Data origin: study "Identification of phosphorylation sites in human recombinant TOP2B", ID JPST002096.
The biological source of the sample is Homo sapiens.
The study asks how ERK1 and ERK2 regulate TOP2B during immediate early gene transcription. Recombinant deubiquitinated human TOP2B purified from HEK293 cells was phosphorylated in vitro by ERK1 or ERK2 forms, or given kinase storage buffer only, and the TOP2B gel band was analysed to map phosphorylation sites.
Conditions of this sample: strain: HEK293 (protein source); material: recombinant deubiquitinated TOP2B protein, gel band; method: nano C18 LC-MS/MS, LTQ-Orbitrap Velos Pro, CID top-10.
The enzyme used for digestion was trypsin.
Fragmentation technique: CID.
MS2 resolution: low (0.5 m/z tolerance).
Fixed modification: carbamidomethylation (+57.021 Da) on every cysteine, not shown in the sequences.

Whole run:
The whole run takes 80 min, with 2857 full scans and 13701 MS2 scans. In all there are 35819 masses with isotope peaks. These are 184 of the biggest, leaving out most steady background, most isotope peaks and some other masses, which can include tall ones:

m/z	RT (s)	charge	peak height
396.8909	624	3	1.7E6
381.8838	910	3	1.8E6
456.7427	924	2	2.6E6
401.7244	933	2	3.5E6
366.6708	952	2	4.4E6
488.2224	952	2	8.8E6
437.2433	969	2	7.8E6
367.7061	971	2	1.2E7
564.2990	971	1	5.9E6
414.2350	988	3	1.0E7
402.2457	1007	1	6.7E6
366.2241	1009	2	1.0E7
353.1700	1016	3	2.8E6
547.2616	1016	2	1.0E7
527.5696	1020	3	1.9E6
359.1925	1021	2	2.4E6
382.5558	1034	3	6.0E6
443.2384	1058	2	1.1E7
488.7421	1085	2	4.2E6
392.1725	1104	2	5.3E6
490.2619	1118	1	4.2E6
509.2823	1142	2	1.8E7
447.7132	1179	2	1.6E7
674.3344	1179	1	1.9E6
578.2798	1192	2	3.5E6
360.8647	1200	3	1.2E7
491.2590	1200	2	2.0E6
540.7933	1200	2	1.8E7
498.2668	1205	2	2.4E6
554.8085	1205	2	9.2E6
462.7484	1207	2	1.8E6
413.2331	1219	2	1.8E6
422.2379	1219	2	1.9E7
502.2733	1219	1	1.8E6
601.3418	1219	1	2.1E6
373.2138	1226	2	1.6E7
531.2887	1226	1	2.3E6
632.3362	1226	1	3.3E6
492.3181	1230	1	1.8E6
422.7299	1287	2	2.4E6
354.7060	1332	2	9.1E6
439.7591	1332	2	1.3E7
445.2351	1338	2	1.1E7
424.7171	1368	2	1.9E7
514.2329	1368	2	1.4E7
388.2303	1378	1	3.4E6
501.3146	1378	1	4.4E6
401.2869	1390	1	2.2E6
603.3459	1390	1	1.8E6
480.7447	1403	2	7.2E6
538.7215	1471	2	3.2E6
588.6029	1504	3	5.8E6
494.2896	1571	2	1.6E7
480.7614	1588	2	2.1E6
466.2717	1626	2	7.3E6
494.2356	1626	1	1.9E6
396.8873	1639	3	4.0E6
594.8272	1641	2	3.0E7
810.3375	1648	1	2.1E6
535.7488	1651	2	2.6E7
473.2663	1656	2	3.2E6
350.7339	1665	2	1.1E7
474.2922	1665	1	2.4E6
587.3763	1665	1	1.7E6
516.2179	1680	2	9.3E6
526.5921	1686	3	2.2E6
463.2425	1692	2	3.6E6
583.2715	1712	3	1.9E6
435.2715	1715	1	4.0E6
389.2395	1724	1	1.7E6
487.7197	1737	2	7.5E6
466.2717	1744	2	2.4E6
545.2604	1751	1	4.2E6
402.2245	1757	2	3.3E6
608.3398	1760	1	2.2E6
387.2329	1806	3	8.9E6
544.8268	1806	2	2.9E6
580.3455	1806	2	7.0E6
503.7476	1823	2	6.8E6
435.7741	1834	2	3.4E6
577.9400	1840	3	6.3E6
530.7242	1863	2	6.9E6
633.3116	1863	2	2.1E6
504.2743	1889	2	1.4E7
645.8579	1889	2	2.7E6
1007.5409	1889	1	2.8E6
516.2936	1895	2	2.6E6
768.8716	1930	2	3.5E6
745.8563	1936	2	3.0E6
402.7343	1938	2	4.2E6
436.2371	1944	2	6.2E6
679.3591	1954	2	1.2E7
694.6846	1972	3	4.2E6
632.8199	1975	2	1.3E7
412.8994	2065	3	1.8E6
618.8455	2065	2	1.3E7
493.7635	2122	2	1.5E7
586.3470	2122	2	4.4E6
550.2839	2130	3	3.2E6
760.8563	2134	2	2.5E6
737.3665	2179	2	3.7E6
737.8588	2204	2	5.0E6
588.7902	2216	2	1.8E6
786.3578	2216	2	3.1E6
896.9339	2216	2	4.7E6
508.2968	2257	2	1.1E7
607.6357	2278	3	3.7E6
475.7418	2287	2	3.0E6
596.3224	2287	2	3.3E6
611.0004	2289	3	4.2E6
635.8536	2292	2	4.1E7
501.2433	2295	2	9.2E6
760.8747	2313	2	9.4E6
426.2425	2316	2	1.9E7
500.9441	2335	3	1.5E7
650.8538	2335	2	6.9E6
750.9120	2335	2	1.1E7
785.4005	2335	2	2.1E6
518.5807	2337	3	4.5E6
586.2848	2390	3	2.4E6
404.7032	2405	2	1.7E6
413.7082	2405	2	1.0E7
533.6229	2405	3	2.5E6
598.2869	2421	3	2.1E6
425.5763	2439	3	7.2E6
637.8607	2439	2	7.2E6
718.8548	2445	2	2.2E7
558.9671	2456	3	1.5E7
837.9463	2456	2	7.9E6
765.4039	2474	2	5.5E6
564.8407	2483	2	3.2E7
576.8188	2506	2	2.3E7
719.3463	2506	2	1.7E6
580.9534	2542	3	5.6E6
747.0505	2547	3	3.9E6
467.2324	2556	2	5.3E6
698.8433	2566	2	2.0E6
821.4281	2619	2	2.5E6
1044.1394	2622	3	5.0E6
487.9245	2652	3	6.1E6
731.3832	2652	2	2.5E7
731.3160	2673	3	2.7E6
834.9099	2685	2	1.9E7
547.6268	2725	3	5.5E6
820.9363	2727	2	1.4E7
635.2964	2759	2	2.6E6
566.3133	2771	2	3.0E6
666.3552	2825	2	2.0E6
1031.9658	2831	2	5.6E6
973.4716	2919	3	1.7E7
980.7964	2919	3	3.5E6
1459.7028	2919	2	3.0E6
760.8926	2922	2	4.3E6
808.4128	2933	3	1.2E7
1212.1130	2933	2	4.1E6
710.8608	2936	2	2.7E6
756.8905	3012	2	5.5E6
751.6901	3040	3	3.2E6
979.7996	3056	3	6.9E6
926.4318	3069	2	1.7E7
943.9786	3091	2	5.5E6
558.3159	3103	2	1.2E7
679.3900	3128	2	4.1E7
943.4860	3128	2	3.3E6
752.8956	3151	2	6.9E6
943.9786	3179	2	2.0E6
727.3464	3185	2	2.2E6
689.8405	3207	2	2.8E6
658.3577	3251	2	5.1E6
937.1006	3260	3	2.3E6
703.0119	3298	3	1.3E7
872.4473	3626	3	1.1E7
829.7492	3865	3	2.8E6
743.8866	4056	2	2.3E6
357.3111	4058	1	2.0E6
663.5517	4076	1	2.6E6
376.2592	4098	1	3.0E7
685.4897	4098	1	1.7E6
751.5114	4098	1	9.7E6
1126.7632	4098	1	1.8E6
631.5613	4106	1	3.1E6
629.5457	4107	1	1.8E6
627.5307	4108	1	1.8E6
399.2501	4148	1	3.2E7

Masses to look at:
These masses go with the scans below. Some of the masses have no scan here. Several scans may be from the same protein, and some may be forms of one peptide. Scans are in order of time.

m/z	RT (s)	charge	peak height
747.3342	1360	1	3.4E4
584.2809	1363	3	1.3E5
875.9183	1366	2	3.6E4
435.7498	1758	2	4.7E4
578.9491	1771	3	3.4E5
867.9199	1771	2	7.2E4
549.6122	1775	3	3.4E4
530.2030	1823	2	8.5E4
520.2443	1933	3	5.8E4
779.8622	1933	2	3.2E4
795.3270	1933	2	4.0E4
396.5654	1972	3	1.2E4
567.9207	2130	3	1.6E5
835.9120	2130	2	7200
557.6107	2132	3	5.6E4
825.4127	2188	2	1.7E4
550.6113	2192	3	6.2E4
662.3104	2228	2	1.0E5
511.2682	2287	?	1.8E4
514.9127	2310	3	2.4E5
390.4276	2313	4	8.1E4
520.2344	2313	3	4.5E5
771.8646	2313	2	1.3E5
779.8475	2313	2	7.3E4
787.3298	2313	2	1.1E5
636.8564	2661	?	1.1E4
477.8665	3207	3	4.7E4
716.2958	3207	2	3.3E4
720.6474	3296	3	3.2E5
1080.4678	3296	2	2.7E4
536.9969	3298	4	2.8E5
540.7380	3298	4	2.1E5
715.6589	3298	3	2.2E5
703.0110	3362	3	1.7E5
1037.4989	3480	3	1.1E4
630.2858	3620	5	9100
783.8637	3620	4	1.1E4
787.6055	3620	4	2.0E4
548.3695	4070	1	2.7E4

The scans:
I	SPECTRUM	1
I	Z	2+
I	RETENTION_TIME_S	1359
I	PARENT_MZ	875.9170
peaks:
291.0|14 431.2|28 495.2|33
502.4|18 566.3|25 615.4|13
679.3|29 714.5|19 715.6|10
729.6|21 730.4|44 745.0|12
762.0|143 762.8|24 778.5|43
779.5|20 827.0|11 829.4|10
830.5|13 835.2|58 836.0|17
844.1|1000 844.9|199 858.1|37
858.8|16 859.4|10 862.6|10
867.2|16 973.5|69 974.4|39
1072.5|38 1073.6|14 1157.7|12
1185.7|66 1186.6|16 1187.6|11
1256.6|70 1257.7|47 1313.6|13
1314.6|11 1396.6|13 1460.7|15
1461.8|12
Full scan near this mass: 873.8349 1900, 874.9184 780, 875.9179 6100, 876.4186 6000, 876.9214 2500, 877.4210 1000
Best match: VESQEREDVLAGM(ox)SGK
Reliability: near certain
Runners-up: none in contention
Protein: DNA topoisomerase 2-beta (TOP2B, Q02880)
Annotation:
* 495.2 = y5
* 566.3 = y6
* 679.3 = y7
* 762.0 = y14(2+)
* 778.5 = y8
* 779.5 = y8 M+1
* 973.5 = b8
* 974.4 = b8 M+1
* 1072.5 = b9
* 1073.6 = b9 M+1
* 1185.7 = b10
* 1186.6 = b10 M+1
* 1256.6 = b11
* 1257.7 = b11 M+1
* 1313.6 = b12
* 1314.6 = b12 M+1
* 1460.7 = b13
* 1461.8 = b13 M+1

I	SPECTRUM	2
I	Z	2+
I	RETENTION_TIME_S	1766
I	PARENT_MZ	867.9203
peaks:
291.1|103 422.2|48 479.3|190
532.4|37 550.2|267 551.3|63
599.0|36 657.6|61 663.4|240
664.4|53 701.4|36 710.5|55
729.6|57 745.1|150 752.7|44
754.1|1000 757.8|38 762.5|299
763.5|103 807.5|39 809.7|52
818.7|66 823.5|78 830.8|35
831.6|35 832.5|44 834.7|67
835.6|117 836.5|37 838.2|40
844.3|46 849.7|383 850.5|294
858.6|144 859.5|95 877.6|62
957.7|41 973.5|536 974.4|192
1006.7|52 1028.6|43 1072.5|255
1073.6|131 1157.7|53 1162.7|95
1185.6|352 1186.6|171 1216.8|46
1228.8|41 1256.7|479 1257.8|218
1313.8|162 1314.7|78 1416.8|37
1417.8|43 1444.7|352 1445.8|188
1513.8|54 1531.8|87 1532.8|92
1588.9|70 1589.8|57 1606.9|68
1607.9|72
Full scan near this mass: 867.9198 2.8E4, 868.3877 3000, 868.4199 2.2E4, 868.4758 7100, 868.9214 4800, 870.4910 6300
Against scan 1, this peptide measures about 15.99 Da lighter. Recurring here: scan 1's b8, b9, b10, b11 and b12. Moved by the same mass: that scan's b13 to 1444.7, y5 to 479.3, y6 to 550.2, y7 to 663.4, y8 to 762.5.
Best match: VESQEREDVLAGMSGK
Reliability: near certain
Runners-up: none in contention
Protein: DNA topoisomerase 2-beta (TOP2B, Q02880)
Annotation:
* 291.1 = y3
* 422.2 = y4
* 479.3 = y5
* 532.4 = y6-H2O
* 550.2 = y6
* 551.3 = y6 M+1
* 663.4 = y7
* 664.4 = y7 M+1
* 701.4 = a6
* 710.5 = y13(2+)
* 729.6 = b6
* 745.1 = y14-H2O(2+)
* 754.1 = y14(2+)
* 762.5 = y8
* 763.5 = y8 M+1
* 877.6 = y9
* 973.5 = b8
* 974.4 = b8 M+1
* 1006.7 = y10
* 1072.5 = b9
* 1073.6 = b9 M+1
* 1157.7 = a10
* 1162.7 = y11
* 1185.6 = b10
* 1186.6 = b10 M+1
* 1256.7 = b11
* 1257.8 = b11 M+1
* 1313.8 = b12
* 1314.7 = b12 M+1
* 1416.8 = a13
* 1444.7 = b13
* 1445.8 = b13 M+1
* 1513.8 = b14-H2O
* 1531.8 = b14
* 1532.8 = b14 M+1
* 1588.9 = b15
* 1589.8 = b15 M+1

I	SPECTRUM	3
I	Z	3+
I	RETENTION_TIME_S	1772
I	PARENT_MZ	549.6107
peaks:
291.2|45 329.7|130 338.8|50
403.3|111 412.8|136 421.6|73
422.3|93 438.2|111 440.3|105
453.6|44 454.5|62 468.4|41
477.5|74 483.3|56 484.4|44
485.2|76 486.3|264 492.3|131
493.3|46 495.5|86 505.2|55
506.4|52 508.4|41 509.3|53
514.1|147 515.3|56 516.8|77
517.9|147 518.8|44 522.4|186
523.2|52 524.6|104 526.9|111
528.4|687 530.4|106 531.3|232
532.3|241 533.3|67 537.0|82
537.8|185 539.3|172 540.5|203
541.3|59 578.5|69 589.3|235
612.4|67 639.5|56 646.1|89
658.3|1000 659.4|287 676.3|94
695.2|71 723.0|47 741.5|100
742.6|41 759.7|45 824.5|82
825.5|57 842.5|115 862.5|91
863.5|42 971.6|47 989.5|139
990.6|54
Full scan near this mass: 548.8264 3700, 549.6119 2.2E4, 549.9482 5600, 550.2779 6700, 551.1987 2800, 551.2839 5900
Best match: KLQLEETM(ox)PS(-h2o)PYGR
Reliability: very likely
Runners-up: none in contention
Protein: DNA topoisomerase 2-beta (TOP2B, Q02880)
Annotation:
* 329.7 = y6(2+)
* 403.3 = y7(2+)
* 412.8 = b7-H2O(2+)
* 453.6 = y8(2+)
* 483.3 = b4
* 486.3 = b8-H2O(2+)
* 492.3 = y4
* 493.3 = y4 M+1
* 495.5 = b8(2+)
* 578.5 = b10(2+)
* 612.4 = b5
* 639.5 = y11(2+)
* 658.3 = y6
* 659.4 = y6 M+1
* 741.5 = b6
* 742.6 = b6 M+1
* 824.5 = b7-H2O
* 842.5 = b7
* 989.5 = b8
* 990.6 = b8 M+1

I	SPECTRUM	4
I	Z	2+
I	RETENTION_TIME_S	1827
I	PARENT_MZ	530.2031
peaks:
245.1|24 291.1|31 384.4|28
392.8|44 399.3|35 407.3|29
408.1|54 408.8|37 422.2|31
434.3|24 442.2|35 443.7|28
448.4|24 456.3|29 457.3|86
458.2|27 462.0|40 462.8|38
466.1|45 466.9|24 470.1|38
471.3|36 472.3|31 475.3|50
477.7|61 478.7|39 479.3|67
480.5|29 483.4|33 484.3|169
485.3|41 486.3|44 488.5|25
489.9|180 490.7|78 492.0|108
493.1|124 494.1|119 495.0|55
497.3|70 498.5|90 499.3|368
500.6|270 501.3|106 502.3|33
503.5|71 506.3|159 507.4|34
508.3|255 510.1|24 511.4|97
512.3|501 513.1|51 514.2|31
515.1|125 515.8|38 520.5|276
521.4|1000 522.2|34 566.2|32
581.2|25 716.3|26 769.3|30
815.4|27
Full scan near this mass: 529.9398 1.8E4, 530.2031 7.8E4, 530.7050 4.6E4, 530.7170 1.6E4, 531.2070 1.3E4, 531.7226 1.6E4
Best match: no reliable match

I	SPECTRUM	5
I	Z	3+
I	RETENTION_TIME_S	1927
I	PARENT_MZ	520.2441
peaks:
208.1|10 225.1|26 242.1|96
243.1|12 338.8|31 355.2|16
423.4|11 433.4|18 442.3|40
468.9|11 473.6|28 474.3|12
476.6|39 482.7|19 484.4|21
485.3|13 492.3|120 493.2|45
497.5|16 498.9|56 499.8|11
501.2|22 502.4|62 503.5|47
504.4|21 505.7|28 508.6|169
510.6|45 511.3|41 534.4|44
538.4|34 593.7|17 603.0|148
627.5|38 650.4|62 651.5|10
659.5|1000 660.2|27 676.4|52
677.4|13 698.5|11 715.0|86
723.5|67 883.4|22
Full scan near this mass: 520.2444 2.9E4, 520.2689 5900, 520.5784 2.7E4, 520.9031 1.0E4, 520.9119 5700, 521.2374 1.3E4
Best match: LQLEETM(ox)PSPYGR with a sodium ion in place of a proton (+21.982 Da); the site is not settled
Reliability: very likely
Runners-up: none in contention
Protein: DNA topoisomerase 2-beta (TOP2B, Q02880)
Annotation:
* 225.1 = b2-NH3
* 242.1 = b2
* 338.8 = y6(2+)
* 442.3 = b7(2+)
* 484.4 = b4
* 492.3 = y4
* 493.2 = y4 M+1
* 534.4 = b9(2+)
* 538.4 = y9(2+)
* 603.0 = y10(2+)
* 659.5 = y11(2+)
* 676.4 = y6
* 677.4 = y6 M+1
* 723.5 = y12(2+)
* 883.4 = b7

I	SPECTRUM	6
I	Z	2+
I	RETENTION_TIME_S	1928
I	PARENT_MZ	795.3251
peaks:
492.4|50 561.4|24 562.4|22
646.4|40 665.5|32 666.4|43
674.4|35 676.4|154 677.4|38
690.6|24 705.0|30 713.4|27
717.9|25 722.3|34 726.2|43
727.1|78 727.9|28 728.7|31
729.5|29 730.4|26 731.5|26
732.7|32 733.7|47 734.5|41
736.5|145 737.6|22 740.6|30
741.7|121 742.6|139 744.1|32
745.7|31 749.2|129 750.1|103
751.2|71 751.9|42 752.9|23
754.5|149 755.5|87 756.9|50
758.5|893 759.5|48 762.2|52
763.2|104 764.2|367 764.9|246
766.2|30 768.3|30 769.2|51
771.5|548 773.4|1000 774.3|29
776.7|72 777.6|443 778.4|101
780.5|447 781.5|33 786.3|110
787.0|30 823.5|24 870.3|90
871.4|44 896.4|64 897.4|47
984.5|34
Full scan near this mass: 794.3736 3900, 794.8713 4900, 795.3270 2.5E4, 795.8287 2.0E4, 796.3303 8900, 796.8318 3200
Best match: unknown

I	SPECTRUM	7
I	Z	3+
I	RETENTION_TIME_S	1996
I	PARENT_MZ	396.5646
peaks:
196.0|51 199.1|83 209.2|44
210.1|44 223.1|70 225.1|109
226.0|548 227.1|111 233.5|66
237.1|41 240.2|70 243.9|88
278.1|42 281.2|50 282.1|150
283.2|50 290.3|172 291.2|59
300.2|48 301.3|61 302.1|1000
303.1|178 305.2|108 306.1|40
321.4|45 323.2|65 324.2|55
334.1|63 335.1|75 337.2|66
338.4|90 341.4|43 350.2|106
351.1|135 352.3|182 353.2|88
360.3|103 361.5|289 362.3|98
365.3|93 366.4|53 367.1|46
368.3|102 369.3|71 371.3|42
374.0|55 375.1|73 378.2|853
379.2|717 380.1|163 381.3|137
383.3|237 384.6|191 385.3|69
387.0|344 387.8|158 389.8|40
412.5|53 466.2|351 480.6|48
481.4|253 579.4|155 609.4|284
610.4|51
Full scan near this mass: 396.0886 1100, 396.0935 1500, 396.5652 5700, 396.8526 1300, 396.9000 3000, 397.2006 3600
Best match: RIIPEITAM(ox)K
Reliability: very likely
Runners-up: none in contention
Protein: DNA topoisomerase 2-beta (TOP2B, Q02880)
Annotation:
* 290.3 = y5(2+)
* 305.2 = b5(2+)
* 365.3 = y3
* 383.3 = b3
* 466.2 = y4
* 579.4 = y5
* 609.4 = b5
* 610.4 = b5 M+1

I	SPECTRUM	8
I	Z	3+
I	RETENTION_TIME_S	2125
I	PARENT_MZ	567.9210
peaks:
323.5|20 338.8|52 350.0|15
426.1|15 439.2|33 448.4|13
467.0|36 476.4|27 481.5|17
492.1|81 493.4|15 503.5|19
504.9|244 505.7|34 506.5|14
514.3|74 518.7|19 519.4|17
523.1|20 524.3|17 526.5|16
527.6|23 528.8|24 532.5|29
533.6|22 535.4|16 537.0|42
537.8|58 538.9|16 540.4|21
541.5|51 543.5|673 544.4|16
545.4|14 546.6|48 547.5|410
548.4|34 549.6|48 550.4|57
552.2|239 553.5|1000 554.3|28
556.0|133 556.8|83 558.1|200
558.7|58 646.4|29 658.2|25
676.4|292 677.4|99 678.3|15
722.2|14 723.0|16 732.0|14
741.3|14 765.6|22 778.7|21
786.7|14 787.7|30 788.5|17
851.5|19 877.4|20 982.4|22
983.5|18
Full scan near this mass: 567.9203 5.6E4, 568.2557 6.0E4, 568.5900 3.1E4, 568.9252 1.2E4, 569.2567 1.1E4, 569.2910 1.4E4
Best match: no peptide assigned

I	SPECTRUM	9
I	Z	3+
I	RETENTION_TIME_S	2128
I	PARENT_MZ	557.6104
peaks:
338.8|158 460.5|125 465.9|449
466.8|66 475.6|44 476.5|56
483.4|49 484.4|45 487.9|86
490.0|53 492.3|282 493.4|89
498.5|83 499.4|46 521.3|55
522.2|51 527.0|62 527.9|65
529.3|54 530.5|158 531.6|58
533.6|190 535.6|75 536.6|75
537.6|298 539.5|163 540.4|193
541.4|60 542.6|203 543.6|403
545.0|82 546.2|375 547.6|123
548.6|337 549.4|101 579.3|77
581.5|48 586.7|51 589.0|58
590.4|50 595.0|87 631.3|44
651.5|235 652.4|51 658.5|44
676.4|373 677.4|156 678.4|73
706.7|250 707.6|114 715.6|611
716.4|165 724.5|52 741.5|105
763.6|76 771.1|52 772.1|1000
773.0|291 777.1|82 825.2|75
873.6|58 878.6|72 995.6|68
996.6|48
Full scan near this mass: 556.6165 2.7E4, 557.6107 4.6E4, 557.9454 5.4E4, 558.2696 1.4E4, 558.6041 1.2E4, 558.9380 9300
Against scan 5, this peptide measures about 112.10 Da heavier. Recurring here: that scan's y4, y6 and y6(2+). Moved by the same mass, divided by the ion's charge: scan 5's b7 to 995.6 (b8 here), b7(2+) to 498.5 (b8(2+) here), b9(2+) to 590.4 (b10(2+) here), y11(2+) to 715.6 (y12(2+) here).
Best match: KLQLEETMPSPYGR + a sodium ion in place of a proton (+21.982 Da) (site open)
Reliability: very likely
Runners-up: none in contention
Protein: DNA topoisomerase 2-beta (TOP2B, Q02880)
Annotation:
* 338.8 = y6(2+)
* 483.4 = b4
* 492.3 = y4
* 493.4 = y4 M+1
* 498.5 = b8(2+)
* 530.5 = y9(2+)
* 579.3 = y5
* 590.4 = b10(2+)
* 595.0 = y10(2+)
* 651.5 = y11(2+)
* 676.4 = y6
* 677.4 = y6 M+1
* 715.6 = y12(2+)
* 772.1 = y13(2+)
* 995.6 = b8
* 996.6 = b8 M+1

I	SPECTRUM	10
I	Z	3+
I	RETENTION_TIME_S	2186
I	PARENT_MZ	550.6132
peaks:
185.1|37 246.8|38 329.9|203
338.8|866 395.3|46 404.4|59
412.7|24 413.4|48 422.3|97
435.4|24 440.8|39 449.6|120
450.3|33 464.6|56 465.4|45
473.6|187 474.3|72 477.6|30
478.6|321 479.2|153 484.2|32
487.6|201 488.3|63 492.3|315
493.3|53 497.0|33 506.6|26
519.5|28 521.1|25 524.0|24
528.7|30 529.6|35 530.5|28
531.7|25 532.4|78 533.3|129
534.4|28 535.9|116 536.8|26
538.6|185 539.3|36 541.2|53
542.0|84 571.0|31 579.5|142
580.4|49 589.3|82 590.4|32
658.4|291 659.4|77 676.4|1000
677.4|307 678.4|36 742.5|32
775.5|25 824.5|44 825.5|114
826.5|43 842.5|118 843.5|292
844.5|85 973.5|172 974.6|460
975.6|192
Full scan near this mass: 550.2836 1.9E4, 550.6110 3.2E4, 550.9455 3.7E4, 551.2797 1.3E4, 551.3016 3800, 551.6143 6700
Relative to scan 9, the neutral mass is about 20.99 Da lighter. Recurring here: scan 9's y4, y6 and y6(2+). Shifted by that mass, divided by the ion's charge: scan 9's b8 to 974.6, b8(2+) to 487.6.
Best match: KLQ(deam)LEETMPSPYGR
Reliability: very likely
Runners-up: none in contention
Protein: DNA topoisomerase 2-beta (TOP2B, Q02880)
Annotation:
* 338.8 = y6(2+)
* 404.4 = y7(2+)
* 422.3 = b7(2+)
* 487.6 = b8(2+)
* 492.3 = y4
* 493.3 = y4 M+1
* 579.5 = y5 or b10(2+)
* 658.4 = y6-H2O
* 676.4 = y6
* 677.4 = y6 M+1
* 742.5 = b6
* 825.5 = b7-H2O
* 826.5 = b7-H2O M+1
* 843.5 = b7
* 844.5 = b7 M+1
* 974.6 = b8
* 975.6 = b8 M+1

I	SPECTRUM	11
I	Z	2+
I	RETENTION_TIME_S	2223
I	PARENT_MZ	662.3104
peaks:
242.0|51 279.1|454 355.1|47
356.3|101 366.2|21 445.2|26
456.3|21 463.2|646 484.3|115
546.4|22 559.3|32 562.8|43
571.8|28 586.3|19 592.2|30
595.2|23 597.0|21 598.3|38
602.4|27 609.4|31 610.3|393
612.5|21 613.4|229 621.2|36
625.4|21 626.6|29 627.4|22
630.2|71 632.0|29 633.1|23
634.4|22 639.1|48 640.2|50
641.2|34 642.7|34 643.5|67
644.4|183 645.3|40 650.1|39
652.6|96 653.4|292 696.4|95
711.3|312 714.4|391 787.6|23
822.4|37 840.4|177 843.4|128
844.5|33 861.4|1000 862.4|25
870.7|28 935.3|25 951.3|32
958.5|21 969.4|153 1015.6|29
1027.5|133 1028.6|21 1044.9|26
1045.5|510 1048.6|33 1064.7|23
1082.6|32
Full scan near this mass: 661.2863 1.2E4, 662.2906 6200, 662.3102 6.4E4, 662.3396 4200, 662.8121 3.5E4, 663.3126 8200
Best match: LQLEETM(ox)PSPY
Reliability: near certain
Runners-up: none in contention
Protein: DNA topoisomerase 2-beta (TOP2B, Q02880)
Annotation:
* 279.1 = y2
* 366.2 = y3
* 445.2 = y4-H2O
* 456.3 = a4
* 463.2 = y4
* 484.3 = b4
* 592.2 = y5-H2O
* 610.3 = y5
* 613.4 = b5
* 653.4 = precursor-H2O(2+)
* 696.4 = b6-H2O
* 711.3 = y6
* 714.4 = b6
* 822.4 = y7-H2O
* 840.4 = y7
* 843.4 = b7-H2O
* 861.4 = b7
* 862.4 = b7 M+1
* 951.3 = y8-H2O
* 958.5 = b8
* 969.4 = y8
* 1027.5 = b9-H2O
* 1045.5 = b9
* 1082.6 = y9

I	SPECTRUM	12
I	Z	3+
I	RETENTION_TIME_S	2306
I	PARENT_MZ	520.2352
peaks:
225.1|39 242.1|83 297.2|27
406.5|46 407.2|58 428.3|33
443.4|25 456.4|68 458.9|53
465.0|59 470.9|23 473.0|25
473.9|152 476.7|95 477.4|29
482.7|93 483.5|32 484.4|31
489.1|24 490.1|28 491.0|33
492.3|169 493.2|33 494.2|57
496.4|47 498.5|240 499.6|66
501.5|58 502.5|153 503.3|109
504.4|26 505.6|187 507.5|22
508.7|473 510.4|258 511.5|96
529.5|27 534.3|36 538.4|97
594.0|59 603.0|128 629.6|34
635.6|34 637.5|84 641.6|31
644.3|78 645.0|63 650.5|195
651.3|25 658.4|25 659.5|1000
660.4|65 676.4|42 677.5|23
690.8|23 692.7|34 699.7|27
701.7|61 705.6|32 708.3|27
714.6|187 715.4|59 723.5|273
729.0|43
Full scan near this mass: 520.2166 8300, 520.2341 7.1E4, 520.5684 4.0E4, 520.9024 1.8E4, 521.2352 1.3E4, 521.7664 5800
The same precursor as scan 5, but 6 min later. A modification may sit on another residue here, which would move the fragments between the two sites. Recurring here: scan 5's b2, y4, y6, y9(2+), y10(2+), y11(2+) and y12(2+).
Best match: LQLEETMPSPYGR, carrying a calcium ion in place of two protons (+37.947 Da) at an undetermined site
Reliability: very likely
Runners-up: none in contention
Protein: DNA topoisomerase 2-beta (TOP2B, Q02880)
Annotation:
* 242.1 = b2
* 492.3 = y4
* 493.2 = y4 M+1
* 538.4 = y9(2+)
* 603.0 = y10(2+)
* 650.5 = y11-H2O(2+)
* 659.5 = y11(2+)
* 676.4 = y6
* 677.5 = y6 M+1
* 723.5 = y12(2+)

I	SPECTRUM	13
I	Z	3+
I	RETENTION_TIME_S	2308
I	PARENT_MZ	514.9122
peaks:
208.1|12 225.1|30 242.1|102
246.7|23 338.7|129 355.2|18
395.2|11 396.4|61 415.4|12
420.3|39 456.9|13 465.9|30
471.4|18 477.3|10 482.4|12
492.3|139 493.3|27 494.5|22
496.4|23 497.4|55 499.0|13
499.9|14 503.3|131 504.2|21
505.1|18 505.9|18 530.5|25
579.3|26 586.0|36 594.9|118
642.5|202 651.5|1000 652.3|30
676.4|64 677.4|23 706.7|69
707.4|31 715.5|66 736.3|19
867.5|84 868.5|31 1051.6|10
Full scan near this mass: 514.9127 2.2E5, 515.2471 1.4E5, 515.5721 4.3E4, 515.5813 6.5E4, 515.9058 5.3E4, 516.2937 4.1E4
Compared with scan 5, the neutral mass is about 16.00 Da lighter. Recurring here: scan 5's b2, y4, y6 and y6(2+). Moved by the same mass, divided by the ion's charge: that scan's b7 to 867.5, y9(2+) to 530.5, y10(2+) to 594.9, y11(2+) to 651.5, y12(2+) to 715.5.
Best match: LQLEETMPSPYGR with a sodium ion in place of a proton (+21.982 Da); the site is not settled
Reliability: very likely
Runners-up: none in contention
Protein: DNA topoisomerase 2-beta (TOP2B, Q02880)
Annotation:
* 225.1 = b2-NH3
* 242.1 = b2
* 246.7 = y4(2+)
* 338.7 = y6(2+)
* 395.2 = y3
* 492.3 = y4
* 493.3 = y4 M+1
* 530.5 = y9(2+)
* 579.3 = y5
* 586.0 = y10-H2O(2+)
* 594.9 = y10(2+)
* 642.5 = y11-H2O(2+)
* 651.5 = y11(2+)
* 676.4 = y6
* 677.4 = y6 M+1
* 715.5 = y12(2+)
* 867.5 = b7
* 868.5 = b7 M+1
* 1051.6 = b9

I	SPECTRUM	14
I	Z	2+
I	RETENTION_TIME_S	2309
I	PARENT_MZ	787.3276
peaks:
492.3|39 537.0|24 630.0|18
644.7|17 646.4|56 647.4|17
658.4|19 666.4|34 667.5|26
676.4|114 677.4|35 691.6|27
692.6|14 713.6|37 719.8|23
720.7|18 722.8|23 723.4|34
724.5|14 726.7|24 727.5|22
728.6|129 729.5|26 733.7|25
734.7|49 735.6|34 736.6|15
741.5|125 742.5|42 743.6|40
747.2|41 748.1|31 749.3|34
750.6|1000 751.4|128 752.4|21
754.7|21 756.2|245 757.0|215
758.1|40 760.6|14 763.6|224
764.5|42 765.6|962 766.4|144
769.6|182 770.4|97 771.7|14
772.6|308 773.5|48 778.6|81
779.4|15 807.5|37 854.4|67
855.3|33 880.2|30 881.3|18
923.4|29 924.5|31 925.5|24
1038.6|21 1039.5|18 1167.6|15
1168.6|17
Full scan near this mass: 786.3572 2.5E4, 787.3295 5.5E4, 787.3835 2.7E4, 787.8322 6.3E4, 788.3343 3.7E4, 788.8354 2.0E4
Best match: LQLEETMPSPYGR with an iron(III) ion in place of three protons (+52.911 Da) (unlocalised)
Reliability: long shot
Runners-up: none in contention
Protein: DNA topoisomerase 2-beta (TOP2B, Q02880), if the peptide is right
Annotation:
* 492.3 = y4
* 666.4 = b5
* 676.4 = y6
* 677.4 = y6 M+1
* 749.3 = b6-H2O
* 778.6 = precursor-H2O(2+)
* 807.5 = y7

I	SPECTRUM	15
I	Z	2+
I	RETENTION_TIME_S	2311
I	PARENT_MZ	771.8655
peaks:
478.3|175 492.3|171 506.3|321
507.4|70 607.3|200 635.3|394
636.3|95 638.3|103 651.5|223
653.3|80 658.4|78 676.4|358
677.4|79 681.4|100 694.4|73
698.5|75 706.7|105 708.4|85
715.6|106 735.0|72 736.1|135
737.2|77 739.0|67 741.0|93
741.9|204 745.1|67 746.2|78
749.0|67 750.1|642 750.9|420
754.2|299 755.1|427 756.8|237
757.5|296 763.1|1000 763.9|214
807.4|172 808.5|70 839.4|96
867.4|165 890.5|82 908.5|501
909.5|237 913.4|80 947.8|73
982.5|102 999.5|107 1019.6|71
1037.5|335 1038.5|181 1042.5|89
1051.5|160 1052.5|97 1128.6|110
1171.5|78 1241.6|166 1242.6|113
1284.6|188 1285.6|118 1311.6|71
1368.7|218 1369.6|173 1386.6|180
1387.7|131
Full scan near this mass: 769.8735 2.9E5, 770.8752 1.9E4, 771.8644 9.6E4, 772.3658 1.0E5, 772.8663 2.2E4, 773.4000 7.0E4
Same neutral mass as scan 13, at another charge and at about the same time. A modification may sit on another residue here, which would move the fragments between the two sites. Shared peaks include scan 13's b7, b9, y4, y6, y11(2+) and y12(2+).
Best match: LQLEETMPSPYGR and a sodium ion in place of a proton (+21.982 Da), position not fixed by the fragments
Reliability: very likely
Runners-up: none in contention
Protein: DNA topoisomerase 2-beta (TOP2B, Q02880)
Annotation:
* 478.3 = a4
* 492.3 = y4
* 506.3 = b4
* 507.4 = b4 M+1
* 607.3 = a5
* 635.3 = b5
* 636.3 = b5 M+1
* 651.5 = y11(2+)
* 658.4 = y6-H2O
* 676.4 = y6
* 677.4 = y6 M+1
* 708.4 = a6
* 715.6 = y12(2+)
* 763.1 = precursor-H2O(2+)
* 807.4 = y7
* 808.5 = y7 M+1
* 839.4 = a7
* 867.4 = b7
* 890.5 = y8-H2O
* 908.5 = y8
* 909.5 = y8 M+1
* 1019.6 = y9-H2O
* 1037.5 = y9
* 1038.5 = y9 M+1
* 1051.5 = b9
* 1052.5 = b9 M+1
* 1171.5 = y10-NH3
* 1284.6 = y11-NH3
* 1285.6 = y11-NH3 M+1
* 1311.6 = b11
* 1368.7 = b12
* 1369.6 = b12 M+1

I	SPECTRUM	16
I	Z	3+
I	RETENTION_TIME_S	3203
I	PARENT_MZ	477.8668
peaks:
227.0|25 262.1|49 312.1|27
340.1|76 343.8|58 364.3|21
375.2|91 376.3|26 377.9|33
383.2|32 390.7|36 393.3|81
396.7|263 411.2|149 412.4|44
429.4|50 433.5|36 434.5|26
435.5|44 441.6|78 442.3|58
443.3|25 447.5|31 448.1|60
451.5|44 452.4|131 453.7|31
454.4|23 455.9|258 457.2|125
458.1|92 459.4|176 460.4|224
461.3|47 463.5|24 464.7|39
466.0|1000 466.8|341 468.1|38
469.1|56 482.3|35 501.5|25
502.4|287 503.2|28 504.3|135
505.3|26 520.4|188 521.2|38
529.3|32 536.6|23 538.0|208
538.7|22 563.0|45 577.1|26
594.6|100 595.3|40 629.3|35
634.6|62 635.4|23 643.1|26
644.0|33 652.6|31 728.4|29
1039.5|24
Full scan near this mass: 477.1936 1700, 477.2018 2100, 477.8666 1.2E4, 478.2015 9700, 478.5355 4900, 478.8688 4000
Best match: EDLAAFVEELDK and an iron(III) ion in place of three protons (+52.911 Da), position not fixed by the fragments
Reliability: very likely
Runners-up: none in contention
Protein: DNA topoisomerase 2-beta (TOP2B, Q02880)
Annotation:
* 227.0 = b2-H2O
* 262.1 = y2
* 340.1 = b3-H2O
* 375.2 = y3
* 376.3 = y3 M+1
* 393.3 = y6(2+)
* 411.2 = b4-H2O
* 412.4 = b4-H2O M+1
* 455.9 = b8-H2O(2+)
* 482.3 = b5-H2O
* 502.4 = y8(2+)
* 504.3 = y4
* 505.3 = y4 M+1
* 520.4 = b9-H2O(2+)
* 538.0 = y9(2+)
* 594.6 = y10(2+)

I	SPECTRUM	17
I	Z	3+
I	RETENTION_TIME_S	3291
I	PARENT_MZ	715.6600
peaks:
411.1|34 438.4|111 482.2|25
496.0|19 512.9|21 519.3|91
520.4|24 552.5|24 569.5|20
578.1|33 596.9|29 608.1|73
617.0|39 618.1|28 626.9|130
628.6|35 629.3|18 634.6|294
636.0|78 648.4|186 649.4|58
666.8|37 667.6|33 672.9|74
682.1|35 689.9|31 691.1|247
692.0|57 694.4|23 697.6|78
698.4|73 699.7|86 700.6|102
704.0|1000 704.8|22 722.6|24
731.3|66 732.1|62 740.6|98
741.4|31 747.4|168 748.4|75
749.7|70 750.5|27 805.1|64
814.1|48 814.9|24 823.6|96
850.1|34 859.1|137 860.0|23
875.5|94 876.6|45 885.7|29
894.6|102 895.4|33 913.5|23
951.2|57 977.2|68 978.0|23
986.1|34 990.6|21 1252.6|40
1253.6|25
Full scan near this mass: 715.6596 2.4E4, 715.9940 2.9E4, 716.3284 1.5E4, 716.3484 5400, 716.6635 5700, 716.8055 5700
Best match: EDLAAFVEELDKVESQER + a calcium ion in place of two protons (+37.947 Da) (site open)
Reliability: very likely
Runners-up: none in contention
Protein: DNA topoisomerase 2-beta (TOP2B, Q02880)
Annotation:
* 438.4 = y7(2+) or b8(2+)
* 519.3 = y4
* 520.4 = y4 M+1
* 552.5 = y9(2+)
* 626.9 = b11-H2O(2+) or y10-H2O(2+)
* 629.3 = b6-H2O
* 634.6 = y16(3+)
* 648.4 = y5
* 649.4 = y5 M+1
* 691.1 = b12-H2O(2+)
* 699.7 = b12(2+)
* 700.6 = y11(2+)
* 740.6 = b13-H2O(2+)
* 747.4 = y6
* 748.4 = y6 M+1
* 823.6 = y13(2+)
* 859.1 = y14(2+)
* 875.5 = y7
* 876.6 = y7 M+1
* 894.6 = y15(2+)
* 986.1 = b17(2+)
* 990.6 = y8

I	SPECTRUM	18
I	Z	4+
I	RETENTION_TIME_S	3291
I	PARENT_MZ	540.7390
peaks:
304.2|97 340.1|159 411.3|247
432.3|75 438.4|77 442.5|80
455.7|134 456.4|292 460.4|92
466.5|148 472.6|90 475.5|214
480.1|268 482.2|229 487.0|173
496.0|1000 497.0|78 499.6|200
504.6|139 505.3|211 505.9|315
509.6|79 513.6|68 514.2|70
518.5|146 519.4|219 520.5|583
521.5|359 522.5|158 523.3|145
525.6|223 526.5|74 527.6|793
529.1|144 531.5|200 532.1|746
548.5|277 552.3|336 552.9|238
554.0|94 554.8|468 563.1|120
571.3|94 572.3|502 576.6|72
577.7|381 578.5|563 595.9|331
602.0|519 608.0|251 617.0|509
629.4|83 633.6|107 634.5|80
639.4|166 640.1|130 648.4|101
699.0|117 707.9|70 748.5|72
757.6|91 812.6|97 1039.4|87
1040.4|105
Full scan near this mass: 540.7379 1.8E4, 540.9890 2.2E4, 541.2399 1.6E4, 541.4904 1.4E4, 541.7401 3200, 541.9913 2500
Compared with scan 17, the neutral mass is about 14.97 Da heavier. The peaks in common include scan 17's y4, y5 and y9(2+). Shifted by that mass, divided by the ion's charge: that scan's y16(3+) to 639.4.
Best match: EDLAAFVEELDKVESQER with an iron(III) ion in place of three protons (+52.911 Da) (unlocalised)
Reliability: very likely
Runners-up: none in contention
Protein: DNA topoisomerase 2-beta (TOP2B, Q02880)
Annotation:
* 304.2 = y2
* 340.1 = b3-H2O
* 411.3 = b4-H2O
* 432.3 = y3
* 438.4 = y7(2+)
* 482.2 = b5-H2O
* 496.0 = y8(2+)
* 519.4 = y4
* 529.1 = b9(2+)
* 552.3 = y9(2+)
* 576.6 = b10-H2O(2+)
* 602.0 = y15(3+)
* 617.0 = y10(2+)
* 629.4 = b6-H2O
* 639.4 = y16(3+)
* 648.4 = y5
* 757.6 = y12(2+)
* 1039.4 = b9-H2O

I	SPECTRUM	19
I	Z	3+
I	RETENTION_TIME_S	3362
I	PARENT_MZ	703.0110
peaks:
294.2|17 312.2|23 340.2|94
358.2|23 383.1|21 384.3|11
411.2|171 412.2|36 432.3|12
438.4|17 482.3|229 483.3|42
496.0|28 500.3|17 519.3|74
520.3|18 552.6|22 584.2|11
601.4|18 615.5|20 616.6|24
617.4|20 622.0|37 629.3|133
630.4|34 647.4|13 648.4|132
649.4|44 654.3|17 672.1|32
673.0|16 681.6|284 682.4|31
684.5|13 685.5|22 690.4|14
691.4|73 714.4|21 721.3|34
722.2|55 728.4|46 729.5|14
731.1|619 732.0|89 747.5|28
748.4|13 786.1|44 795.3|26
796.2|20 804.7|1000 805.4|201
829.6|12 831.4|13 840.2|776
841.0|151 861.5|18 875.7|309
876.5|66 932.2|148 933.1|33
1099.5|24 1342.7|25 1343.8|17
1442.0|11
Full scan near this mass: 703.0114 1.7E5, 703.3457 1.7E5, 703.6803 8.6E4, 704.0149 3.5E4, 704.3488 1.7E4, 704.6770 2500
Against scan 17, the neutral mass is about 37.95 Da lighter. Shared peaks include scan 17's y4, y5, y6 and y9(2+). Shifted by that mass, divided by the ion's charge: scan 17's y13(2+) to 804.7, y14(2+) to 840.2, y16(3+) to 622.0.
Best match: EDLAAFVEELDKVESQER
Reliability: near certain
Runners-up: none in contention
Protein: DNA topoisomerase 2-beta (TOP2B, Q02880)
Annotation:
* 340.2 = b3-H2O
* 358.2 = b3
* 411.2 = b4-H2O
* 412.2 = b4-H2O M+1
* 482.3 = b5-H2O or y12-NH3(3+)
* 496.0 = y8(2+)
* 519.3 = y4
* 520.3 = y4 M+1
* 552.6 = y9(2+)
* 622.0 = y16(3+)
* 629.3 = b6-H2O
* 648.4 = y5
* 649.4 = y5 M+1
* 672.1 = b12-H2O(2+)
* 728.4 = b7-H2O
* 729.5 = b7-H2O M+1
* 731.1 = y12(2+)
* 747.5 = y6
* 748.4 = y6 M+1
* 786.1 = b14-H2O(2+)
* 804.7 = y13(2+)
* 840.2 = y14(2+)
* 875.7 = y7 or y15(2+)
* 932.2 = y16(2+)

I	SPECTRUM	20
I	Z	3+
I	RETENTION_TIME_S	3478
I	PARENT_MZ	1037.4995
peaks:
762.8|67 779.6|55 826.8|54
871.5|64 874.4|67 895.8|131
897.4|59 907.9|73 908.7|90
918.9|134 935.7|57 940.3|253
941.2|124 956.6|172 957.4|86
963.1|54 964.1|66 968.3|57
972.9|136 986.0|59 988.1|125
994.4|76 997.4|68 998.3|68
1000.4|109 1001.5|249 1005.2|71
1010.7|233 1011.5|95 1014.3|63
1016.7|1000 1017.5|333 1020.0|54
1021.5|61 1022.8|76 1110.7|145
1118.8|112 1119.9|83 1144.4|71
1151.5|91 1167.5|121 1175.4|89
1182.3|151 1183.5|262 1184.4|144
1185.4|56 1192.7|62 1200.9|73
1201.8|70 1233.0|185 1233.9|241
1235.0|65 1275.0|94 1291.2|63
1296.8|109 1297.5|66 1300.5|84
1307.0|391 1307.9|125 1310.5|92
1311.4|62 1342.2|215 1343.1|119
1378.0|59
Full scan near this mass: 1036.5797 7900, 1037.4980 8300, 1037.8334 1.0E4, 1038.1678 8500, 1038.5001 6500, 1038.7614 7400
Best match: EDLAAFVEELDKVESQEREDVLAGM(ox)SGK
Reliability: very likely
Runners-up: none in contention
Protein: DNA topoisomerase 2-beta (TOP2B, Q02880)
Annotation:
* 940.3 = y17(2+)
* 1118.8 = y20(2+)
* 1167.5 = b20(2+)
* 1183.5 = y21(2+)
* 1233.0 = y22(2+)

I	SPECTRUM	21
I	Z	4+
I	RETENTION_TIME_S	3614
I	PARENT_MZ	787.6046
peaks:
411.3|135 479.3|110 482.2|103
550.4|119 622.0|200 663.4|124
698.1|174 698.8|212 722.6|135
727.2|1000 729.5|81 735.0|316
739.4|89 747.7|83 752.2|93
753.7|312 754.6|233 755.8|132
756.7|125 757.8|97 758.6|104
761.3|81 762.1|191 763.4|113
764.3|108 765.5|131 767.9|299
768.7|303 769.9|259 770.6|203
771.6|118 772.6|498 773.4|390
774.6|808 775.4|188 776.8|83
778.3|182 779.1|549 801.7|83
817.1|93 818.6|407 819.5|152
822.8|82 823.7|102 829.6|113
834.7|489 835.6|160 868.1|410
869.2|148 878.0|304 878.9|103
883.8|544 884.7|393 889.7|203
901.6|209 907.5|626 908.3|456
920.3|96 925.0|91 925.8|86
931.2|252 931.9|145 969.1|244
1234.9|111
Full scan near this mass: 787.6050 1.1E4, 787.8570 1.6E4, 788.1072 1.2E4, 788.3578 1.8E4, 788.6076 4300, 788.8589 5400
Best match: unassigned

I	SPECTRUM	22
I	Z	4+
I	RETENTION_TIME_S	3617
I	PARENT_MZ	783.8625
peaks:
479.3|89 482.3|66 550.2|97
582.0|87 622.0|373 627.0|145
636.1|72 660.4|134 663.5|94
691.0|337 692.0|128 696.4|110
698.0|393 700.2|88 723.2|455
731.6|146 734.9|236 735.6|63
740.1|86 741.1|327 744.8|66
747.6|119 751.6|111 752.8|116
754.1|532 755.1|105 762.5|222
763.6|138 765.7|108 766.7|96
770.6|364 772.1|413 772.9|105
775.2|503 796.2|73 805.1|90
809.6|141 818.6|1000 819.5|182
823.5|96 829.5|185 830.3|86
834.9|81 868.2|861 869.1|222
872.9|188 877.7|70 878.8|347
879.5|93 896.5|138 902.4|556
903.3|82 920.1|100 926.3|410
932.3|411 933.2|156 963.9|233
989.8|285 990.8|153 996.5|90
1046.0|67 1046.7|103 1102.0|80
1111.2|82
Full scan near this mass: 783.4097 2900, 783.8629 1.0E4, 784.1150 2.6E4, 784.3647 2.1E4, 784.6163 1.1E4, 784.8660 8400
Relative to scan 2, the neutral mass is about 1397.59 Da heavier. Shared peaks include that scan's y5, y6, y7, y8 and y14(2+).
Best match: EDLAAFVEELDKVESQEREDVLAGMSGK plus a calcium ion in place of two protons (+37.947 Da), site not determined
Reliability: very likely
Runners-up: none in contention
Protein: DNA topoisomerase 2-beta (TOP2B, Q02880)
Annotation:
* 479.3 = y5
* 482.3 = b5-H2O
* 550.2 = y6
* 582.0 = y11(2+)
* 622.0 = y17(3+)
* 663.5 = y7
* 698.0 = y19(3+)
* 744.8 = y14-H2O(2+)
* 754.1 = y14(2+)
* 762.5 = y8
* 763.6 = y8 M+1
* 818.6 = y15(2+)
* 868.2 = y16(2+)
* 878.8 = y23(3+)
* 902.4 = y24(3+)
* 932.3 = y17(2+)
* 989.8 = y18(2+)
* 1046.0 = y19(2+)

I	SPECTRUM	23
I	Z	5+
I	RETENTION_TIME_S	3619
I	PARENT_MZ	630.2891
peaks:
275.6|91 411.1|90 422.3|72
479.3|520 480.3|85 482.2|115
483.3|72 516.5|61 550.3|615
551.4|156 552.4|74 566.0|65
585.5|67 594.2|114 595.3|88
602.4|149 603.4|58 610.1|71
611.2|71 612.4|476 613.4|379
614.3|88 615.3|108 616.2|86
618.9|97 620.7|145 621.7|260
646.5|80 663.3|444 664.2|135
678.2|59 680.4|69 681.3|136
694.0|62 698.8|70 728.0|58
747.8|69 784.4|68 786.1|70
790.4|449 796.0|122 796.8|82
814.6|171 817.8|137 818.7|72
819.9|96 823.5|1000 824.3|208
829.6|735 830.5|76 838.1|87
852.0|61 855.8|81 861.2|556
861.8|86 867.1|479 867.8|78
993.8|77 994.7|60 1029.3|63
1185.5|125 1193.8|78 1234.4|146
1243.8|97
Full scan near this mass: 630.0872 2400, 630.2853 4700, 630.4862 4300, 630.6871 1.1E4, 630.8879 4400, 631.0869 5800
Best match: EDLAAFVEELDKVESQEREDVLAGMSGK and an iron(III) ion in place of three protons (+52.911 Da), position not fixed by the fragments
Reliability: toss-up
Runners-up: none in contention
Protein: DNA topoisomerase 2-beta (TOP2B, Q02880), if the peptide is right
Annotation:
* 275.6 = y6(2+)
* 411.1 = b3
* 422.3 = y4
* 479.3 = y5
* 480.3 = y5 M+1
* 482.2 = b4
* 550.3 = y6
* 551.4 = y6 M+1
* 621.7 = y17(3+)
* 663.3 = y7
* 664.2 = y7 M+1
* 855.8 = b15-H2O(2+)
* 867.1 = b22(3+)
* 867.8 = y16(2+)
* 1193.8 = b20(2+)

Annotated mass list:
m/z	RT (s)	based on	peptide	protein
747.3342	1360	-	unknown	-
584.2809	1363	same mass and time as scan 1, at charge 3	VESQEREDVLAGM(ox)SGK	TOP2B
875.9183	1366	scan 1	VESQEREDVLAGM(ox)SGK	TOP2B
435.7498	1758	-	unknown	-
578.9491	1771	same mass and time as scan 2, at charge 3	VESQEREDVLAGMSGK	TOP2B
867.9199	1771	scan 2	VESQEREDVLAGMSGK	TOP2B
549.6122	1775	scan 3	KLQLEETM(ox)PS(-h2o)PYGR	TOP2B
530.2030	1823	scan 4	unknown	-
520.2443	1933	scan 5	LQLEETM(ox)PSPYGR with a sodium ion in place of a proton (+21.982 Da) (unlocalised)	TOP2B
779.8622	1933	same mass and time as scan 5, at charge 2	LQLEETM(ox)PSPYGR with a sodium ion in place of a proton (+21.982 Da); the site is not settled	TOP2B
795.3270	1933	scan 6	unknown	-
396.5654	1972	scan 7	RIIPEITAM(ox)K	TOP2B
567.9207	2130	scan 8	unknown	-
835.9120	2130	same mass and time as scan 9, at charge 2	KLQLEETMPSPYGR, carrying a sodium ion in place of a proton (+21.982 Da) at an undetermined site	TOP2B
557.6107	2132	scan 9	KLQLEETMPSPYGR plus a sodium ion in place of a proton (+21.982 Da), site not determined	TOP2B
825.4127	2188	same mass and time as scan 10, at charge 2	KLQ(deam)LEETMPSPYGR	TOP2B
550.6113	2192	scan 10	KLQ(deam)LEETMPSPYGR	TOP2B
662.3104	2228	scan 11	LQLEETM(ox)PSPY	TOP2B
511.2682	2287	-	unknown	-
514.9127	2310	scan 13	LQLEETMPSPYGR, carrying a sodium ion in place of a proton (+21.982 Da) at an undetermined site	TOP2B
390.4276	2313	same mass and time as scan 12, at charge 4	LQLEETMPSPYGR with a calcium ion in place of two protons (+37.947 Da) (unlocalised)	TOP2B
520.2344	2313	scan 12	LQLEETMPSPYGR, carrying a calcium ion in place of two protons (+37.947 Da) at an undetermined site	TOP2B
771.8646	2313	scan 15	LQLEETMPSPYGR and a sodium ion in place of a proton (+21.982 Da), position not fixed by the fragments	TOP2B
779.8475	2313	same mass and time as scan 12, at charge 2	LQLEETMPSPYGR and a calcium ion in place of two protons (+37.947 Da), position not fixed by the fragments	TOP2B
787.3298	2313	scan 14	LQLEETMPSPYGR with an iron(III) ion in place of three protons (+52.911 Da) (unlocalised) (only a guess)	TOP2B, if the peptide is right
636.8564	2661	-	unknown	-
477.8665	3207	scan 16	EDLAAFVEELDK with an iron(III) ion in place of three protons (+52.911 Da); the site is not settled	TOP2B
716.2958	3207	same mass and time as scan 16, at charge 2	EDLAAFVEELDK with an iron(III) ion in place of three protons (+52.911 Da) (unlocalised)	TOP2B
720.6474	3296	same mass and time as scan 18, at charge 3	EDLAAFVEELDKVESQER with an iron(III) ion in place of three protons (+52.911 Da); the site is not settled	TOP2B
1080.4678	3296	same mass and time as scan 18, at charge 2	EDLAAFVEELDKVESQER plus an iron(III) ion in place of three protons (+52.911 Da), site not determined	TOP2B
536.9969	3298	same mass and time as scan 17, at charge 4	EDLAAFVEELDKVESQER, carrying a calcium ion in place of two protons (+37.947 Da) at an undetermined site	TOP2B
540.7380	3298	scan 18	EDLAAFVEELDKVESQER + an iron(III) ion in place of three protons (+52.911 Da) (site open)	TOP2B
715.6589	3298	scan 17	EDLAAFVEELDKVESQER with a calcium ion in place of two protons (+37.947 Da) (unlocalised)	TOP2B
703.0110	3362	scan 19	EDLAAFVEELDKVESQER	TOP2B
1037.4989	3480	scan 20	EDLAAFVEELDKVESQEREDVLAGM(ox)SGK	TOP2B
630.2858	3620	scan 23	EDLAAFVEELDKVESQEREDVLAGMSGK and an iron(III) ion in place of three protons (+52.911 Da), position not fixed by the fragments (only a guess)	TOP2B, if the peptide is right
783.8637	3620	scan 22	EDLAAFVEELDKVESQEREDVLAGMSGK plus a calcium ion in place of two protons (+37.947 Da), site not determined	TOP2B
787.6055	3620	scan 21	unknown	-
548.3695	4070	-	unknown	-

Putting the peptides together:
- Scans 1, 2, 3, 5, 7, 9, 10, 11, 12, 13, 15, 16, 17, 18, 19, 20 and 22: 8 peptides of DNA topoisomerase 2-beta (TOP2B, Q02880). These scans cover residues 1187-1214 and 1227-1250 of its 1626 residues. Scans 14 and 23 may belong here too.